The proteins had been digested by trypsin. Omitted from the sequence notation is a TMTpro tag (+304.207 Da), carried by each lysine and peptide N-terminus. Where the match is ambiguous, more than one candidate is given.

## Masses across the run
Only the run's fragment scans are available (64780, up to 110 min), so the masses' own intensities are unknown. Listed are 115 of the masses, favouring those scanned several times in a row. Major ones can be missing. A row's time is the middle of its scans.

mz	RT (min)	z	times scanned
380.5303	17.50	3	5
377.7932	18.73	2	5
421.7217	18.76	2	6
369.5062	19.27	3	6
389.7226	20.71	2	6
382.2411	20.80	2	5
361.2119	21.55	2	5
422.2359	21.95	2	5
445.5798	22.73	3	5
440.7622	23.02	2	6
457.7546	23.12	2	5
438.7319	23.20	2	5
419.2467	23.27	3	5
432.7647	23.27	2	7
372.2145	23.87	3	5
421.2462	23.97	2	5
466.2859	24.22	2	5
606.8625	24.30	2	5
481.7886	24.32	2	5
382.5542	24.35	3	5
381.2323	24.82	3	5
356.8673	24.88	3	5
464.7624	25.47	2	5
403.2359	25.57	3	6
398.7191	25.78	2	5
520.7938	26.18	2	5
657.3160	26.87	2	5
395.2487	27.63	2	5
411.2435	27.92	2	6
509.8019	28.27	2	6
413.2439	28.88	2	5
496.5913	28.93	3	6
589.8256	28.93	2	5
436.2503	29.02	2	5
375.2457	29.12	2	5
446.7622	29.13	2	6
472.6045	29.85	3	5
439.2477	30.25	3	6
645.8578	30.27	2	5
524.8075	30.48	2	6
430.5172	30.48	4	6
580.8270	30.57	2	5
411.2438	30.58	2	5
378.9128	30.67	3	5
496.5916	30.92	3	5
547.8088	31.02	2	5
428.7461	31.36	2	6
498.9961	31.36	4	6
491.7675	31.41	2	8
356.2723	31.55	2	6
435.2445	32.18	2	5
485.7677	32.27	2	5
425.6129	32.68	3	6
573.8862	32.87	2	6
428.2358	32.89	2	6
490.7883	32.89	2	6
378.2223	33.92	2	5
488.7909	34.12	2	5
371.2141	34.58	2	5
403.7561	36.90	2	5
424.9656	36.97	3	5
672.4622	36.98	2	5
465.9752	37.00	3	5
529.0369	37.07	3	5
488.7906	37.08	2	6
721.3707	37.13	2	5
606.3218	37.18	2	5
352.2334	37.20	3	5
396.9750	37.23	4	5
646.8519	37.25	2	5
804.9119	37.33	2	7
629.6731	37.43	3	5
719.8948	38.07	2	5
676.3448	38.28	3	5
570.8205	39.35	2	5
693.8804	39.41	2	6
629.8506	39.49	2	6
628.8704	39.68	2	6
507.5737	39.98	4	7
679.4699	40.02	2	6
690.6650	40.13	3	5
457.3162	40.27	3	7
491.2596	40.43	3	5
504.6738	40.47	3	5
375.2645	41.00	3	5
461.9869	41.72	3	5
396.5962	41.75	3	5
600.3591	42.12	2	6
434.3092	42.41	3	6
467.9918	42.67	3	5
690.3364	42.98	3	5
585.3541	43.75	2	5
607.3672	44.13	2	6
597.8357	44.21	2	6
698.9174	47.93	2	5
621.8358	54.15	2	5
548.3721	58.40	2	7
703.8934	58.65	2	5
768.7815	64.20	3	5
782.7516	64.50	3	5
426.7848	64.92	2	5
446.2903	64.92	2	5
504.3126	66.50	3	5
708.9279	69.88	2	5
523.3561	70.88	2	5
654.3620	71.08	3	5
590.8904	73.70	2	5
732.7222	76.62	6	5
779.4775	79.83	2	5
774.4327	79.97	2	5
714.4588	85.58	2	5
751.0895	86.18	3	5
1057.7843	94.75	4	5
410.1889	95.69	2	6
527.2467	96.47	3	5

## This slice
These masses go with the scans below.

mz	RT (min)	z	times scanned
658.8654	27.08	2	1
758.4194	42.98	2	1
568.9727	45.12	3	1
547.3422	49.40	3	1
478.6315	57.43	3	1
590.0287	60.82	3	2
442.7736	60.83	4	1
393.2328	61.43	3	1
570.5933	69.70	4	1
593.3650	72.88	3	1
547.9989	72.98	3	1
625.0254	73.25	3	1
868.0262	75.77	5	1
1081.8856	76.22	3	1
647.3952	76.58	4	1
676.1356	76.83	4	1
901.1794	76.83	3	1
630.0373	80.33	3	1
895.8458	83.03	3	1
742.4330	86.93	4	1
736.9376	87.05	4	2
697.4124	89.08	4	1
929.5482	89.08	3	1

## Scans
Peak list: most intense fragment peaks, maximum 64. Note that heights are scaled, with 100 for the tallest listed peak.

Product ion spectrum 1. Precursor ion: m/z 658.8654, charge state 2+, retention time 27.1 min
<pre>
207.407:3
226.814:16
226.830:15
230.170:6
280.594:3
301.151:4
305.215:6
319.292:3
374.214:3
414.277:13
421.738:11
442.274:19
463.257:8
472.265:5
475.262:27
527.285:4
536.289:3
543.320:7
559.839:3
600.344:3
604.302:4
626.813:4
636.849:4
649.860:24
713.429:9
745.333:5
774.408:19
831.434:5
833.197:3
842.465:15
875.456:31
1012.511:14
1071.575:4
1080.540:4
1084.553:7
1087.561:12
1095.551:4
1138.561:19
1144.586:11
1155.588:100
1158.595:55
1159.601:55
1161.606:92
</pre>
Peak annotations: y3 = 374.214 | y4 = 475.262 | y5 = 604.302 | y7 = 774.408 | y8 = 875.456 | b1 = 442.274 | b2 = 543.320 | b3 = 600.344 | b4 = 713.429 | b5 = 842.465 | b5++ = 421.738 | b6++ = 472.265 | b7 = 1071.575 | b7++ = 536.289 | b6-H2O++ = 463.257 | b7-H2O++ = 527.285 | a1 = 414.277 | precursor-H2O++ = 649.860 | internal TQA = 301.151 | intact tag = 305.215
Assignment: HTGLETQAR (high, 99%)

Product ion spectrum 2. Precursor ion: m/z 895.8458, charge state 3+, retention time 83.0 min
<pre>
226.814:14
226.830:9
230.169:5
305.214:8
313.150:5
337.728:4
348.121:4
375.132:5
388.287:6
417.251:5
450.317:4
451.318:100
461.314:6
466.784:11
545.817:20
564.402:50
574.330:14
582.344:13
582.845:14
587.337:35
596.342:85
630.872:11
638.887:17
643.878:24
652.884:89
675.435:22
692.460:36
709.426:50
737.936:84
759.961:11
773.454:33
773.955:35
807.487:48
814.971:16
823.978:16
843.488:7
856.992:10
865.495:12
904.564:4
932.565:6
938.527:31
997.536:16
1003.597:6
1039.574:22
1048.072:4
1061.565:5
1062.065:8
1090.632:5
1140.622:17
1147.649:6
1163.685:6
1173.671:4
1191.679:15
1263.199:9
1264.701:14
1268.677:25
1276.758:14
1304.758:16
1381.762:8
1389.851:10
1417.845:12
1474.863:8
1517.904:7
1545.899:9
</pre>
Peak annotations: y1 = 451.318 | y2 = 564.402 | y3 = 692.460 | y4 = 807.487 | y5 = 938.527 | y6 = 1039.574 | y7 = 1140.622 | y9 = 1268.677 | y10 = 1381.762 | b1 = 461.314 | b4++ = 417.251 | b5 = 932.565 | b5++ = 466.784 | b6 = 1003.597 | b7 = 1090.632 | b7++ = 545.817 | b8 = 1191.679 | b8++ = 596.342 | b9 = 1304.758 | b9++ = 652.884 | b10 = 1417.845 | b10++ = 709.426 | b11 = 1474.863 | b11++ = 737.936 | b12 = 1545.899 | b12++ = 773.454 | b13++ = 823.978 | b16++ = 997.536 | b17++ = 1061.565 | y3-NH3 = 675.435 | b8-H2O = 1173.671 | b8-H2O++ = 587.337 | b9-H2O++ = 643.878 | b13-H2O++ = 814.971 | b14-H2O++ = 865.495 | a5 = 904.564 | a8 = 1163.685 | a9 = 1276.758 | a10 = 1389.851 | a12 = 1517.904 | internal TMD = 348.121 | internal MDQ = 375.132 | intact tag = 305.214 | b12++ M+1 = 773.955 | b17++ M+1 = 1062.065
Assignment: RQPFVASTLLGATTMDQLK (high, 99%)

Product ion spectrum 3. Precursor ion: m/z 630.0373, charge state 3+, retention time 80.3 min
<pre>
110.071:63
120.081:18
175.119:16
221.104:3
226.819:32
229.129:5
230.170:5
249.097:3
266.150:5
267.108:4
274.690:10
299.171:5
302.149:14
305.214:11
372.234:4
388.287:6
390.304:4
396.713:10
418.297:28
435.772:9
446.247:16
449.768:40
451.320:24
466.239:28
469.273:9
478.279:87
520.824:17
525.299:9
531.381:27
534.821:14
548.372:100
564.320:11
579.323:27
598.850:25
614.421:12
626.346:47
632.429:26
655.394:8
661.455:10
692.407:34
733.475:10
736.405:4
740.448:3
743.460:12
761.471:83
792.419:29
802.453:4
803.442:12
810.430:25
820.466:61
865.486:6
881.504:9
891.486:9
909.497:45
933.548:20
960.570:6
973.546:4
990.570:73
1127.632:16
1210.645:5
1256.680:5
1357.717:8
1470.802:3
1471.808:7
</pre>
Peak annotations: y1 = 175.119 | y4 = 466.239 | y5 = 579.323 | y6 = 692.407 | y7 = 820.466 | y8 = 933.548 | y9 = 990.570 | y10 = 1127.632 | y10++ = 564.320 | y11 = 1256.680 | y12 = 1357.717 | y13 = 1470.802 | b1 = 418.297 | b2 = 531.381 | b3 = 632.429 | b4 = 761.471 | b5++ = 449.768 | b6++ = 478.279 | b7++ = 534.821 | b8++ = 598.850 | b9++ = 655.394 | b11++ = 740.448 | y2-NH3 = 229.129 | y7-NH3 = 803.442 | y9-NH3 = 973.546 | b3-H2O = 614.421 | b4-H2O = 743.460 | b6-H2O++ = 469.273 | a1 = 390.304 | a4 = 733.475 | internal EH-H2O = 249.097 | internal EH = 267.108 | internal GIQ = 299.171 | immonium H = 110.071 | intact tag = 305.214
Assignment: LLTEHGIQLLGYAR (high, 99%)

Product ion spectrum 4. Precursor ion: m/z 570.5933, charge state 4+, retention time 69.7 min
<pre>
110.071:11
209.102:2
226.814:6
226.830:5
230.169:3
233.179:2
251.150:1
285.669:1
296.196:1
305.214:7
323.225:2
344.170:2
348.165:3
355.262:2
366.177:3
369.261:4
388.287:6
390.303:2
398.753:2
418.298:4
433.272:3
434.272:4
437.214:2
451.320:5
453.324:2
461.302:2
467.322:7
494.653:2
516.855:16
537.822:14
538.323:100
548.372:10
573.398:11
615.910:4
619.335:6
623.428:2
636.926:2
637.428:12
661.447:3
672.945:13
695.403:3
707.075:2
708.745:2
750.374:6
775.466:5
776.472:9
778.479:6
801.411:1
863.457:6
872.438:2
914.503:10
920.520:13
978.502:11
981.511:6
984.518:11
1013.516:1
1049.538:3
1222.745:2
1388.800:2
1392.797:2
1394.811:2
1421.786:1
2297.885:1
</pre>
Peak annotations: y1 = 451.320 | y2 = 548.372 | y5++ = 615.910 | b3 = 619.335 | b4 = 750.374 | b5 = 863.457 | b6 = 1049.538 | immonium H = 110.071 | intact tag = 305.214
Assignment: AENMLWHKLPK (fairly high, 90%)

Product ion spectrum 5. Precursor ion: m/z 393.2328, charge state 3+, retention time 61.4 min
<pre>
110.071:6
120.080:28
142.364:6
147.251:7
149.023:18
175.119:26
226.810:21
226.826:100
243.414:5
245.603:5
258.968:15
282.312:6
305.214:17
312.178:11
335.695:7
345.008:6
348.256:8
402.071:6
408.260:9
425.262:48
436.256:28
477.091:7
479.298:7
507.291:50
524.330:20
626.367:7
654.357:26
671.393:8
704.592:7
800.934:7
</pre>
Peak annotations: y1 = 175.119 | y2 = 312.178 | y3 = 425.262 | y4 = 524.330 | y5 = 671.393 | b1 = 436.256 | b2 = 507.291 | b3 = 654.357 | a1 = 408.260 | a2 = 479.298 | a3 = 626.367 | immonium H = 110.071 | immonium F = 120.080 | intact tag = 305.214
Assignment: MAFVLHR (high, 99%)

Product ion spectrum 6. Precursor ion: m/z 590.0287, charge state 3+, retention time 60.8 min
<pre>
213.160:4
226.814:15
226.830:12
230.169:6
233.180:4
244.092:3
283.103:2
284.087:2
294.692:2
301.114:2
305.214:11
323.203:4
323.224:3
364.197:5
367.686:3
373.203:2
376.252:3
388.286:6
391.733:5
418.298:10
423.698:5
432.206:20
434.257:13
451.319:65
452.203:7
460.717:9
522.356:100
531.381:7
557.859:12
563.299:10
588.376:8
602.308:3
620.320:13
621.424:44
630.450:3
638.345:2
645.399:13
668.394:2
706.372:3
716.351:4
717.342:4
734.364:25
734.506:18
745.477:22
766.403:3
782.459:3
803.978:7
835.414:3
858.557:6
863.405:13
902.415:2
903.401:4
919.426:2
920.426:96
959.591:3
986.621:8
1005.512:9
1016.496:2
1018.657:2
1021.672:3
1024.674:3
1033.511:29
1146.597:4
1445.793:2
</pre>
Peak annotations: y1 = 451.319 | y2 = 588.376 | y2++ = 294.692 | y3 = 645.399 | y3++ = 323.203 | y4 = 782.459 | y4++ = 391.733 | b1 = 418.298 | b2 = 531.381 | b3 = 630.450 | b4 = 745.477 | b5 = 858.557 | b6 = 986.621 | intact tag = 305.214
Assignment: LLVDIQHGHK (high, 99%)
Probably mixed in: EEGNEGILVAK, 3+, precursor 589.68. Ions: y2 = 522.356 | b2 = 563.299 | b3 = 620.320 | y3 = 621.424 | b4 = 734.364 | y4 = 734.506 | b5 = 863.405 | b6 = 920.426 | b7 = 1033.511 | b8 = 1146.597

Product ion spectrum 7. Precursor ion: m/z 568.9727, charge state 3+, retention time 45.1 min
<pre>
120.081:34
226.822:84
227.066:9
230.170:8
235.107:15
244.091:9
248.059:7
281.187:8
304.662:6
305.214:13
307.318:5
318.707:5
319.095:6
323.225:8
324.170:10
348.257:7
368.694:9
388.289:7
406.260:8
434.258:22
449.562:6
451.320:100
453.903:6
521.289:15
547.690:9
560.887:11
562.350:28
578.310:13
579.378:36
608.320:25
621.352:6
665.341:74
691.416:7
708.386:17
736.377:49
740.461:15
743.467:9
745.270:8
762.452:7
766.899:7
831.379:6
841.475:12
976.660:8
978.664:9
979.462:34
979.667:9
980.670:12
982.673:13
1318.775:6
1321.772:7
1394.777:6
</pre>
Peak annotations: y1 = 451.320 | y2 = 579.378 | y4 = 841.475 | b1 = 434.258 | b2 = 521.289 | b3 = 608.320 | b4 = 665.341 | b5 = 736.377 | b7 = 979.462 | y2-NH3 = 562.350 | a1 = 406.260 | a5 = 708.386 | internal QD = 244.091 | immonium F = 120.081 | intact tag = 305.214
Assignment: ESSGAQDFQK (high, 99%)

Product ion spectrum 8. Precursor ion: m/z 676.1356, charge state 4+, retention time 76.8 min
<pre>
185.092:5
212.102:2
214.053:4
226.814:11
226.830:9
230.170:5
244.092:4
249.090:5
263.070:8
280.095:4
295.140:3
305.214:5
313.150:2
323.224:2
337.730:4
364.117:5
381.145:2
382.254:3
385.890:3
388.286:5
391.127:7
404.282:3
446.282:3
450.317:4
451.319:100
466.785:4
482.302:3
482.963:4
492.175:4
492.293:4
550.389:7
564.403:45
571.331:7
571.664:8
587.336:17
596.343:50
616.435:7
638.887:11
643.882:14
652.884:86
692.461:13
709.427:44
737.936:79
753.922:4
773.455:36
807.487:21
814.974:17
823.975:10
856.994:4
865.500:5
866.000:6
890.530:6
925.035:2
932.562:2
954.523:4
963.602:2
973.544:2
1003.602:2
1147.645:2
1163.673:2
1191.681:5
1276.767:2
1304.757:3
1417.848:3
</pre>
Relative to scan 2, the neutral mass is about 16.00 Da heavier. Shared peaks include that scan's b10++, b11++, b12++, b13++, y1, y2, y3 and y4. Shifted by that mass: that scan's y5 to 954.523.
Peak annotations: y1 = 451.319 | y2 = 564.403 | y3 = 692.461 | y4 = 807.487 | y5 = 954.523 | b5 = 932.562 | b5++ = 466.785 | b6 = 1003.602 | b8 = 1191.681 | b8++ = 596.343 | b9 = 1304.757 | b9++ = 652.884 | b10 = 1417.848 | b10++ = 709.427 | b11++ = 737.936 | b12++ = 773.455 | b13++ = 823.975 | y5-CH4SO = 890.530 | b8-H2O++ = 587.336 | b9-H2O++ = 643.882 | b13-H2O++ = 814.974 | b14-H2O++ = 865.500 | a9 = 1276.767 | internal DQ = 244.092 | internal TM(+15.99) = 249.090 | internal M(+15.99)D = 263.070 | internal TM(+15.99)D = 364.117 | internal M(+15.99)DQ = 391.127 | internal TM(+15.99)DQ = 492.175 | intact tag = 305.214 | b14-H2O++ M+1 = 866.000
Assignment: RQPFVASTLLGATTM(+15.99)DQLK (high, 99%)

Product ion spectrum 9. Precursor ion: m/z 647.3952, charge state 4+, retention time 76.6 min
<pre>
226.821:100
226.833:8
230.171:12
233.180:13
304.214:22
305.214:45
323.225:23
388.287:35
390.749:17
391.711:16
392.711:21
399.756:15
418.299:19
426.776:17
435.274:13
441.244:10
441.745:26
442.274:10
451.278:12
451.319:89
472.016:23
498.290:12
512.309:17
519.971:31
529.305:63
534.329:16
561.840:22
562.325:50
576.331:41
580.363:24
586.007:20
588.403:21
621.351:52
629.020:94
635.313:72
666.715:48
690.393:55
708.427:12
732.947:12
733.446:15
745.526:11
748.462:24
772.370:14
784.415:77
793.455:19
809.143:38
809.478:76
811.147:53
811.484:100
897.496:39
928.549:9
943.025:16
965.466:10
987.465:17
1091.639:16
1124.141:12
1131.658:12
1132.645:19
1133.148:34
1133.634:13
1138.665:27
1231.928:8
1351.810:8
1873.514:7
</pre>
Peak annotations: y1 = 451.319 | y2++ = 304.214 | y7 = 1091.639 | y9 = 1351.810 | y9+++ = 451.278 | y10++ = 732.947 | b2++ = 426.776 | b4++ = 512.309 | b5++ = 561.840 | b8++ = 748.462 | intact tag = 305.214 | y10++ M+1 = 733.446
Assignment: KDNGVLFLIAANDRK (low, 55%)

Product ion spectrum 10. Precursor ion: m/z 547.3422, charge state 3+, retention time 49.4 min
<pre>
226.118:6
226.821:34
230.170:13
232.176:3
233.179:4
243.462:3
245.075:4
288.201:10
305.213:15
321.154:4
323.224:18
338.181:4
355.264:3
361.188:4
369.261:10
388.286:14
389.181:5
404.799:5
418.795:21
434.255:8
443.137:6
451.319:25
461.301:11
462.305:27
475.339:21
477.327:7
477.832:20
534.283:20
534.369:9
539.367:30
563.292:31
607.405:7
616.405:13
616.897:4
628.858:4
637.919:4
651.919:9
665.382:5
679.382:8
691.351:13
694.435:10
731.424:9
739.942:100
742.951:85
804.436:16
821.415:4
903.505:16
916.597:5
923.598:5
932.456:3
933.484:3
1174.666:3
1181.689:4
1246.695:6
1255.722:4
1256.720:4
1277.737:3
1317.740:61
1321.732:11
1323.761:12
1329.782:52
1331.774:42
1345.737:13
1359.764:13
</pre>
Peak annotations: y2 = 338.181 | y5 = 563.292 | y6 = 691.351 | y7 = 804.436 | y8 = 903.505 | b1++ = 369.261 | b2++ = 418.795 | b3++ = 475.339 | b4++ = 539.367 | b6++ = 616.405 | b7++ = 651.919 | y2-NH3 = 321.154 | b6-H2O++ = 607.405 | internal PGA = 226.118 | internal PGAY = 389.181 | intact tag = 305.213
Assignment: KVLQPGAYR (high, 99%)

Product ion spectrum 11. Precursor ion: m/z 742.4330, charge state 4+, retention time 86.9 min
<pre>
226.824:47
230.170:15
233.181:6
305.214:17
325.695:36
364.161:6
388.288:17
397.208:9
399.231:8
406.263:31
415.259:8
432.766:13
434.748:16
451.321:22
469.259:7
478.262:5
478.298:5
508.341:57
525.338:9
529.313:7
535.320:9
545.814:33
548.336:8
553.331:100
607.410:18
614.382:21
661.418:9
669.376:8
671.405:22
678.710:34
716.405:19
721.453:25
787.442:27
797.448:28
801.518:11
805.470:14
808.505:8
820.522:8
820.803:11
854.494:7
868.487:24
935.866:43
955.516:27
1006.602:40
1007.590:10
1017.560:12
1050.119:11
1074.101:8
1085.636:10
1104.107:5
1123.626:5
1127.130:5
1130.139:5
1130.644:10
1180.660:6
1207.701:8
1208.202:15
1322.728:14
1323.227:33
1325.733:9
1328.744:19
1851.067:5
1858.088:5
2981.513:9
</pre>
Peak annotations: y1 = 451.321 | y2 = 508.341 | y3 = 607.410 | y4 = 721.453 | y5 = 820.522 | y9++ = 808.505 | y13++ = 1006.602 | y13+++ = 671.405 | y14++ = 1050.119 | y15++ = 1085.636 | y17++ = 1207.701 | y17+++ = 805.470 | y18+++ = 854.494 | b1 = 406.263 | b2 = 553.331 | b4 = 797.448 | b5 = 868.487 | b6 = 955.516 | b13++ = 1017.560 | b14++ = 1074.101 | b16++ = 1180.660 | b2-H2O = 535.320 | a2 = 525.338 | internal PALD = 397.208 | internal DK = 548.336 | internal LDK = 661.418 | intact tag = 305.214 | y17++ M+1 = 1208.202
Assignment: TFPFASPALDKVEIVNVGK and a sodium ion in place of a proton (+21.982 Da), position not fixed by the fragments (medium, 65%); TFPFASPALDKVELVNVGK with a sodium ion in place of a proton (+21.982 Da) (unlocalised) (very low, 25%)
The I/L forms fit the peaks equally well.

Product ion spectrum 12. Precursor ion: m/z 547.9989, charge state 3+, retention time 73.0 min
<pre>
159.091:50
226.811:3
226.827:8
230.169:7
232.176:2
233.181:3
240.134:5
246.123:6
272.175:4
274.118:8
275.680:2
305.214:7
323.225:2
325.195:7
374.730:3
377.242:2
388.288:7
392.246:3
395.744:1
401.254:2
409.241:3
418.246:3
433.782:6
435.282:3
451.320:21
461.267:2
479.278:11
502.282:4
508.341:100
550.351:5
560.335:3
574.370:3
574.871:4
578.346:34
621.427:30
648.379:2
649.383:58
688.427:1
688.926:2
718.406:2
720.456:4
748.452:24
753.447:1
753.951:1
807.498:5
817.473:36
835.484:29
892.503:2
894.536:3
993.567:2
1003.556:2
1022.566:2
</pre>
Peak annotations: y1 = 451.320 | y2 = 508.341 | y3 = 621.427 | y4 = 807.498 | y5 = 894.536 | b1 = 392.246 | b2 = 479.278 | b3 = 578.346 | b4 = 649.383 | b5 = 748.452 | b6 = 835.484 | y4-NH3++ = 395.744 | b2-H2O = 461.267 | b3-H2O = 560.335 | b6-H2O = 817.473 | b7-H2O = 1003.556 | a3 = 550.351 | a5 = 720.456 | internal SW-CO = 246.123 | internal SW = 274.118 | immonium W = 159.091 | intact tag = 305.214
Assignment: SSVAVSWIGK (high, 99%)

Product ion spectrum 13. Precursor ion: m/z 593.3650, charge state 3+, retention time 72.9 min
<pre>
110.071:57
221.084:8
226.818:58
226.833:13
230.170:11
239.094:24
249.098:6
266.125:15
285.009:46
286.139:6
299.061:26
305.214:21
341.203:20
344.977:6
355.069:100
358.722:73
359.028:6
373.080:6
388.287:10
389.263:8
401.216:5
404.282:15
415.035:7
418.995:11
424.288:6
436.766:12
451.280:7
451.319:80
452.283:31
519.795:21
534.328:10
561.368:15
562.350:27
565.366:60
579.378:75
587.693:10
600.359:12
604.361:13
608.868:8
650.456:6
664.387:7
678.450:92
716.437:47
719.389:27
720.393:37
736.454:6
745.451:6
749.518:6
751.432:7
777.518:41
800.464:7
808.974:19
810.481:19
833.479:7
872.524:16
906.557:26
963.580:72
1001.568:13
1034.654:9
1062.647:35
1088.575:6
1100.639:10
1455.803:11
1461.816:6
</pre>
Peak annotations: y1 = 451.319 | y2 = 579.378 | y3 = 716.437 | y3++ = 358.722 | y5 = 872.524 | y5++ = 436.766 | y6 = 1001.568 | y7 = 1100.639 | b1 = 452.283 | b2 = 565.366 | b3 = 678.450 | b4 = 777.518 | b5 = 906.557 | b6 = 963.580 | b7 = 1062.647 | b8++ = 600.359 | b9++ = 664.387 | y2-H2O = 561.368 | y2-NH3 = 562.350 | a1 = 424.288 | a3 = 650.456 | a4 = 749.518 | a7 = 1034.654 | precursor-NH3+++ = 587.693 | internal HQ = 266.125 | internal VEG = 286.139 | immonium H = 110.071 | intact tag = 305.214
Assignment: FLLVEGVHQK (high, 99%)

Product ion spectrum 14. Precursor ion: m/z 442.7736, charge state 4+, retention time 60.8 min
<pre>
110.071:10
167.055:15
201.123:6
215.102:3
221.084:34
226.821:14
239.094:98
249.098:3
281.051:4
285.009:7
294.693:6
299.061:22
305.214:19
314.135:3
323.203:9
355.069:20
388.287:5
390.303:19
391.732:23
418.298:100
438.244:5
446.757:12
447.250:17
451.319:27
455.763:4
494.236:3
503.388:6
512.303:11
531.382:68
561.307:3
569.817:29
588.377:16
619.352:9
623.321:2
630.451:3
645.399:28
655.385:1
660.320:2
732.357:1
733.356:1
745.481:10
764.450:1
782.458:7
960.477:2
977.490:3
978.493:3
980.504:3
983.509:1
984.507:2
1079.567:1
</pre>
Same neutral mass as scan 6, in a different charge state and at about the same time. The peaks in common include scan 6's b4, y1, y2, y2++, y3, y3++, y4 and y4++.
Peak annotations: y1 = 451.319 | y2 = 588.377 | y2++ = 294.693 | y3 = 645.399 | y3++ = 323.203 | y4 = 782.458 | y4++ = 391.732 | y5++ = 455.763 | y6++ = 512.303 | y7++ = 569.817 | y8++ = 619.352 | b1 = 418.298 | b2 = 531.382 | b3 = 630.451 | b4 = 745.481 | y4-H2O = 764.450 | y5-NH3++ = 447.250 | y7-NH3++ = 561.307 | a1 = 390.303 | a2 = 503.388 | internal VD = 215.102 | internal DIQH = 494.236 | immonium H = 110.071 | intact tag = 305.214
Assignment: LLVDIQHGHK (high, 99%)

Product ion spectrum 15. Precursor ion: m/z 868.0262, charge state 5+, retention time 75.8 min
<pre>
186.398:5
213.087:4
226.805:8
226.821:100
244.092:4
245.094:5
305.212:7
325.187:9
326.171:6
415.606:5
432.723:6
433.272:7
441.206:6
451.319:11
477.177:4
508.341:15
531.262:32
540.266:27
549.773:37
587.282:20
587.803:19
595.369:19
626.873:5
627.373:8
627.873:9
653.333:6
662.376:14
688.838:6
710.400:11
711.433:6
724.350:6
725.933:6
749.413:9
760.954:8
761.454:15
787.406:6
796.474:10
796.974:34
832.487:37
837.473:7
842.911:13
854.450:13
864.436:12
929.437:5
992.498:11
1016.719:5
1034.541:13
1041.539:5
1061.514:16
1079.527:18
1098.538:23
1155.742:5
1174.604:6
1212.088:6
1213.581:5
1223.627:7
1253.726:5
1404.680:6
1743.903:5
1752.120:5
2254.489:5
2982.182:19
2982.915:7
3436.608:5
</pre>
Peak annotations: y1 = 451.319 | y2 = 508.341 | y3 = 595.369 | y4 = 710.400 | y6 = 854.450 | y8 = 1098.538 | y8++ = 549.773 | y13++ = 842.911 | b1 = 433.272 | b3 = 662.376 | b4 = 749.413 | b5 = 864.436 | b6 = 992.498 | b7 = 1079.527 | y8-CH4SO = 1034.541 | b7-H2O = 1061.514 | b8-H2O = 1174.604 | b10-H2O = 1404.680 | internal PLN = 325.187 | internal PTGGQ = 441.206 | internal PLNFD = 587.282 | intact tag = 305.212
Assignment: QTQSDQSIETLPTGGQSTAIDSTPLNFDPM(+15.99)GSDSGK with an M+1 precursor (fairly high, 85%)

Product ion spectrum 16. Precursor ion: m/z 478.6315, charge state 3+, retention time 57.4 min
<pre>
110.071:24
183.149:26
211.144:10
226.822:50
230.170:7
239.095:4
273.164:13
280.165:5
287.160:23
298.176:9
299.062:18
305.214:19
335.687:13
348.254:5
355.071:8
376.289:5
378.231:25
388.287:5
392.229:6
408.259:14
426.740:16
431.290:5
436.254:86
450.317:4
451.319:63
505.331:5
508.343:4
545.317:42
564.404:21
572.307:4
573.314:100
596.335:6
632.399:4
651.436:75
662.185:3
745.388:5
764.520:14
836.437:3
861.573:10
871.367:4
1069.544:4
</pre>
Peak annotations: y1 = 451.319 | y2 = 564.404 | y3 = 651.436 | y4 = 764.520 | y5 = 861.573 | y5++ = 431.290 | b1 = 436.254 | b2 = 573.314 | b2++ = 287.160 | b3++ = 335.687 | b4++ = 392.229 | b5-H2O++ = 426.740 | a1 = 408.259 | a2 = 545.317 | internal PL-CO = 183.149 | internal PL = 211.144 | internal PLS-H2O = 280.165 | internal PLS = 298.176 | immonium H = 110.071 | intact tag = 305.214
Assignment: MHPLSIK (high, 99%)

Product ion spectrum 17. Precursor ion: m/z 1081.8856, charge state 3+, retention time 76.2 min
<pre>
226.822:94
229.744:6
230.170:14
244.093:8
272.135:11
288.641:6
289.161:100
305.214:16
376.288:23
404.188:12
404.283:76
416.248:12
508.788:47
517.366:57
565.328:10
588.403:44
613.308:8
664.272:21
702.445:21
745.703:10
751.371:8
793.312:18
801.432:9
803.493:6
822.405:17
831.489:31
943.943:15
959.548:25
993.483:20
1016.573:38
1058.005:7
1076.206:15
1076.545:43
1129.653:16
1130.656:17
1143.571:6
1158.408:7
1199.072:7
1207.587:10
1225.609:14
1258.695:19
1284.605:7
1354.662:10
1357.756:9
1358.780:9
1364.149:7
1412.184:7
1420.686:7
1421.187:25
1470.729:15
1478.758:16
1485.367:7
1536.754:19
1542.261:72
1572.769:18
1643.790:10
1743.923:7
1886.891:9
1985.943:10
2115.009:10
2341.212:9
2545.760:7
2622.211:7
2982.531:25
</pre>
Peak annotations: y2 = 289.161 | y3 = 404.188 | y5 = 664.272 | y6 = 793.312 | y7 = 1225.609 | y7++ = 613.308 | y8 = 1354.662 | y9++ = 751.371 | y10 = 1572.769 | y11 = 1643.790 | y11++ = 822.405 | y13 = 1886.891 | y13++ = 943.943 | y14 = 1985.943 | y14++ = 993.483 | y15 = 2115.009 | y15++ = 1058.005 | y21++ = 1364.149 | y22++ = 1420.686 | b1 = 404.283 | b2 = 517.366 | b3 = 588.403 | b4 = 702.445 | b5 = 831.489 | b6 = 959.548 | b7 = 1016.573 | b8 = 1129.653 | b9 = 1258.695 | b10 = 1357.756 | y2-NH3 = 272.135 | y7-H2O = 1207.587 | y22-NH3++ = 1412.184 | a1 = 376.288 | a5 = 803.493 | precursor-NH3+++ = 1076.206 | internal NE = 244.093 | intact tag = 305.214 | precursor-NH3+++ M+1 = 1076.545 | b8 M+1 = 1130.656
Assignment: VIANEQGIEVNEAAFEKEMEDNR (high, 99%)

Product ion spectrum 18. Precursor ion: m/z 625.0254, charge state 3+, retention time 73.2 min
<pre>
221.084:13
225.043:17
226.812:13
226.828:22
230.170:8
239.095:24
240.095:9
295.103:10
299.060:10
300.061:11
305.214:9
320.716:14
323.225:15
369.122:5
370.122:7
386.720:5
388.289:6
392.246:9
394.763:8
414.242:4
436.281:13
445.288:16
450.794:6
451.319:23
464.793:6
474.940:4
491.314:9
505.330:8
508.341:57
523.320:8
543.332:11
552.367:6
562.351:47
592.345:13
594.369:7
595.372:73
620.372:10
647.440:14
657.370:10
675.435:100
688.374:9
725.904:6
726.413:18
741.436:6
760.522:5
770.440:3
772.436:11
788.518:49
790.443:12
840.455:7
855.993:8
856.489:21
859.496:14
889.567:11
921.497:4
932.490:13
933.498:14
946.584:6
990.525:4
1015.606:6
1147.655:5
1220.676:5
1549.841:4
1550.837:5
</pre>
Peak annotations: y1 = 451.319 | y2 = 508.341 | y3 = 595.372 | y4 = 726.413 | y5 = 840.455 | b1 = 392.246 | b2 = 505.330 | b3 = 562.351 | b4 = 675.435 | b5 = 788.518 | b6 = 889.567 | b7 = 946.584 | b9 = 1147.655 | y2-NH3 = 491.314 | b8-H2O = 1015.606 | a4 = 647.440 | a5 = 760.522 | intact tag = 305.214
Assignment: SLGLLTGSNMSGK (high, 99%)

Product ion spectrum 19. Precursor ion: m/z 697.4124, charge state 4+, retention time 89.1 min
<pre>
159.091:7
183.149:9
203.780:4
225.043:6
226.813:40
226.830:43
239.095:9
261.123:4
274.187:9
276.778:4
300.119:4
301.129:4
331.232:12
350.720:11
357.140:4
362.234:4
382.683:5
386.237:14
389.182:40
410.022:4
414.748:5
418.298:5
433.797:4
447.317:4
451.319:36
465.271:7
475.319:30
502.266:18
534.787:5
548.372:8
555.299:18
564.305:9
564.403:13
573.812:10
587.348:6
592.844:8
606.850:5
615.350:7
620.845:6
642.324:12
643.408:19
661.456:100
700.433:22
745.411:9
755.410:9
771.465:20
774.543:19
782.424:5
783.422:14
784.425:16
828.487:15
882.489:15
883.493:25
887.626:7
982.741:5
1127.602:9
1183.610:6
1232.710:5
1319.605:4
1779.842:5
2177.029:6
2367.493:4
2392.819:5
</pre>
Peak annotations: y1 = 451.319 | y2 = 564.403 | y3 = 661.456 | y3++ = 331.232 | y4 = 774.543 | y5 = 887.626 | b1 = 362.234 | b2 = 475.319 | b4 = 643.408 | b5 = 700.433 | b6 = 771.465 | b7 = 828.487 | b10-H2O = 1127.602 | a2 = 447.317 | internal PYQ = 389.182 | internal PYQI = 502.266 | internal PYQIL = 615.350 | internal PGVPYQ = 642.324
Assignment: GLPAGAGTDTLPGVPYQILPLK (high, 99%)

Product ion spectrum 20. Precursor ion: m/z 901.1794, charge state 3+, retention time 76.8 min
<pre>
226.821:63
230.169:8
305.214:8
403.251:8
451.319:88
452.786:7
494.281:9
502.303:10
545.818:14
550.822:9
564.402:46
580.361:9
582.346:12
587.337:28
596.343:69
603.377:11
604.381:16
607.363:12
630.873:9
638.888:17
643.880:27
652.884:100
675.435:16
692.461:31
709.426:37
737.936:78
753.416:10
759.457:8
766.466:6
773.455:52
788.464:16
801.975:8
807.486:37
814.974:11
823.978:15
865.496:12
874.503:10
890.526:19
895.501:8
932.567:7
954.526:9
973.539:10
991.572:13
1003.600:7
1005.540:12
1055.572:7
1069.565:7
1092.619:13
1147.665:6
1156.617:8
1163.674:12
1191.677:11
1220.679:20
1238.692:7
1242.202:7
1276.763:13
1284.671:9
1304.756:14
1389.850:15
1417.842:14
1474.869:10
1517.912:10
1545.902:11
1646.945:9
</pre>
Same neutral mass as scan 8, in a different charge state and at about the same time. Recurring here: that scan's b11++, b12++, b13++, y1, y2, y3, y4 and y5.
Peak annotations: y1 = 451.319 | y2 = 564.402 | y3 = 692.461 | y4 = 807.486 | y5 = 954.526 | y6 = 1055.572 | y7 = 1156.617 | y9 = 1284.671 | b5 = 932.567 | b6 = 1003.600 | b6++ = 502.303 | b7++ = 545.818 | b8 = 1191.677 | b8++ = 596.343 | b9 = 1304.756 | b9++ = 652.884 | b10 = 1417.842 | b10++ = 709.426 | b11 = 1474.869 | b11++ = 737.936 | b12 = 1545.902 | b12++ = 773.455 | b13 = 1646.945 | b13++ = 823.978 | b14++ = 874.503 | b16++ = 1005.540 | b17++ = 1069.565 | y3-NH3 = 675.435 | y5-CH4SO = 890.526 | y6-CH4SO = 991.572 | y7-CH4SO = 1092.619 | y9-CH4SO = 1220.679 | b8-H2O++ = 587.337 | b9-H2O++ = 643.880 | b13-H2O++ = 814.974 | b14-H2O++ = 865.496 | a9 = 1276.763 | a10 = 1389.850 | a12 = 1517.912 | precursor-NH3+++ = 895.501 | intact tag = 305.214
Assignment: RQPFVASTLLGATTM(+15.99)DQLK (high, 99%)

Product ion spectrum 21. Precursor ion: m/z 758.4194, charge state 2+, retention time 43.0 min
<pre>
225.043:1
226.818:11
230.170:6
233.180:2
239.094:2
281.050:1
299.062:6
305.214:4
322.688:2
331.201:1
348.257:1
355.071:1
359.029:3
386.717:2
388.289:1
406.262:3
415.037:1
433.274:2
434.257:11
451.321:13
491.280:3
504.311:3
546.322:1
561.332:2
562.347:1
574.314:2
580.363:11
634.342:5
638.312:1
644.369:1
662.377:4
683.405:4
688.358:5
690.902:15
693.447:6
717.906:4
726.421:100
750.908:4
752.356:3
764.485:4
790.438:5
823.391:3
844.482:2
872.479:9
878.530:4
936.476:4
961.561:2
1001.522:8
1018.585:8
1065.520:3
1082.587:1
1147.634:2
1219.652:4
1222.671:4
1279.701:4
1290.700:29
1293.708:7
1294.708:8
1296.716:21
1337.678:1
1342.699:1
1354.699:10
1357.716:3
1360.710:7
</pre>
Peak annotations: y1 = 451.321 | y2 = 580.363 | y3 = 693.447 | y4 = 764.485 | y5 = 878.530 | y7 = 1082.587 | b1 = 434.257 | b2 = 491.280 | b3 = 638.312 | b4 = 752.356 | b5 = 823.391 | b6 = 936.476 | b7 = 1065.520 | y2-H2O = 562.347 | y6-CH4SO = 961.561 | y7-CH4SO = 1018.585 | b3-CH4SO = 574.314 | b4-CH4SO = 688.358 | b6-CH4SO = 872.479 | b7-CH4SO = 1001.522 | a1 = 406.262 | precursor-CH4SO++ = 726.421 | intact tag = 305.214
Assignment: EGM(+15.99)NAIEK (high, 99%)

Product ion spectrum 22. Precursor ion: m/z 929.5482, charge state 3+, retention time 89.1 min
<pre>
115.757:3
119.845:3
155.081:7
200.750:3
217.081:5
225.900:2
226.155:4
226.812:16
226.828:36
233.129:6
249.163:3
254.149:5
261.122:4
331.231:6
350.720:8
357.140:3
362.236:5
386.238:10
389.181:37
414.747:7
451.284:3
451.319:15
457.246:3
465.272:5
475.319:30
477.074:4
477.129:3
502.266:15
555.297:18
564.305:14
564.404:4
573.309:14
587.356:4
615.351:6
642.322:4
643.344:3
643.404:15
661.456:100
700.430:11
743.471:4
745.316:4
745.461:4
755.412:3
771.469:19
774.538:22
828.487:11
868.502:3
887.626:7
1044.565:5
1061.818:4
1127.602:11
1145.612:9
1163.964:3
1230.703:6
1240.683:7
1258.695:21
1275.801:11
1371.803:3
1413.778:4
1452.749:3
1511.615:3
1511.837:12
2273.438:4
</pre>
The same neutral mass as scan 19, in a different charge state and at about the same time. The peaks in common include that scan's b6, b7, y1, y2, y3, y3++, y4 and y5.
Peak annotations: y1 = 451.319 | y2 = 564.404 | y3 = 661.456 | y3++ = 331.231 | y4 = 774.538 | y5 = 887.626 | y8 = 1275.801 | b1 = 362.236 | b2 = 475.319 | b4 = 643.404 | b5 = 700.430 | b6 = 771.469 | b7 = 828.487 | b9 = 1044.565 | b10 = 1145.612 | b11 = 1258.695 | b14 = 1511.837 | b10-H2O = 1127.602 | b11-H2O = 1240.683 | a6 = 743.471 | a11 = 1230.703 | internal PG = 155.081 | internal TD = 217.081 | internal PY-CO = 233.129 | internal PGV = 254.149 | internal PY = 261.122 | internal PYQ = 389.181 | internal PYQI = 502.266 | internal PYQIL = 615.351 | internal PGVPYQ = 642.322
Assignment: GLPAGAGTDTLPGVPYQILPLK (high, 99%)

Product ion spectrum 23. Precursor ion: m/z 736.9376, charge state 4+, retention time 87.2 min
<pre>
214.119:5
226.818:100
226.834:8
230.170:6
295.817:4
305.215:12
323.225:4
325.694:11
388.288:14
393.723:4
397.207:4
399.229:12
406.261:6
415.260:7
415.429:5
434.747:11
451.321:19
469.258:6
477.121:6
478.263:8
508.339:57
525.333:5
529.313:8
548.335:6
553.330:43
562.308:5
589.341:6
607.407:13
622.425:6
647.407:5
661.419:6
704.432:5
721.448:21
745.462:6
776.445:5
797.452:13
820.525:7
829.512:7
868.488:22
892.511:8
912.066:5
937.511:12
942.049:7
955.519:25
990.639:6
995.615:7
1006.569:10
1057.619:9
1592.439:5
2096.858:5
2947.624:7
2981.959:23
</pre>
Peak annotations: y1 = 451.321 | y2 = 508.339 | y3 = 607.407 | y4 = 721.448 | y5 = 820.525 | y13++ = 995.615 | b1 = 406.261 | b2 = 553.330 | b4 = 797.452 | b5 = 868.488 | b6 = 955.519 | b11++ = 892.511 | b12++ = 942.049 | b13++ = 1006.569 | y4-NH3 = 704.432 | b6-H2O = 937.511 | a2 = 525.333 | internal VN = 214.119 | internal PALD = 397.207 | internal DK = 548.335 | internal DKV = 647.407 | internal LDK = 661.419 | internal DKVE = 776.445 | internal PALDK = 829.512 | intact tag = 305.215
Assignment: TFPFASPALDKVEIVNVGK (low, 50%); TFPFASPALDKVELVNVGK (low, 50%)
The I/L forms fit the peaks equally well.

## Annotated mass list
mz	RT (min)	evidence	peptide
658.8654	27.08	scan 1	HTGLETQAR
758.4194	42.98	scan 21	EGM(+15.99)NAIEK
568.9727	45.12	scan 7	ESSGAQDFQK
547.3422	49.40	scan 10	KVLQPGAYR
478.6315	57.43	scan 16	MHPLSIK
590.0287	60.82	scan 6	LLVDIQHGHK
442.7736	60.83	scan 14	LLVDIQHGHK
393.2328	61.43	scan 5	MAFVLHR
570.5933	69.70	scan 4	AENMLWHKLPK
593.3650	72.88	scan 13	FLLVEGVHQK
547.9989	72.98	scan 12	SSVAVSWIGK
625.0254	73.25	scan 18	SLGLLTGSNMSGK
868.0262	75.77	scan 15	QTQSDQSIETLPTGGQSTAIDSTPLNFDPM(+15.99)GSDSGK with an M+1 precursor
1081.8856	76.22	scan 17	VIANEQGIEVNEAAFEKEMEDNR
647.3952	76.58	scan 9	KDNGVLFLIAANDRK (uncertain)
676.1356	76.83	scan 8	RQPFVASTLLGATTM(+15.99)DQLK
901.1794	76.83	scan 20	RQPFVASTLLGATTM(+15.99)DQLK
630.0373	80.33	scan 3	LLTEHGIQLLGYAR
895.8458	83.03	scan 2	RQPFVASTLLGATTMDQLK
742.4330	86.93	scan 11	TFPFASPALDKVEIVNVGK plus a sodium ion in place of a proton (+21.982 Da), site not determined (I or L uncertain)
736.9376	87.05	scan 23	TFPFASPALDKVEIVNVGK (I or L uncertain)
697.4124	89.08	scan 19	GLPAGAGTDTLPGVPYQILPLK
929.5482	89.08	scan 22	GLPAGAGTDTLPGVPYQILPLK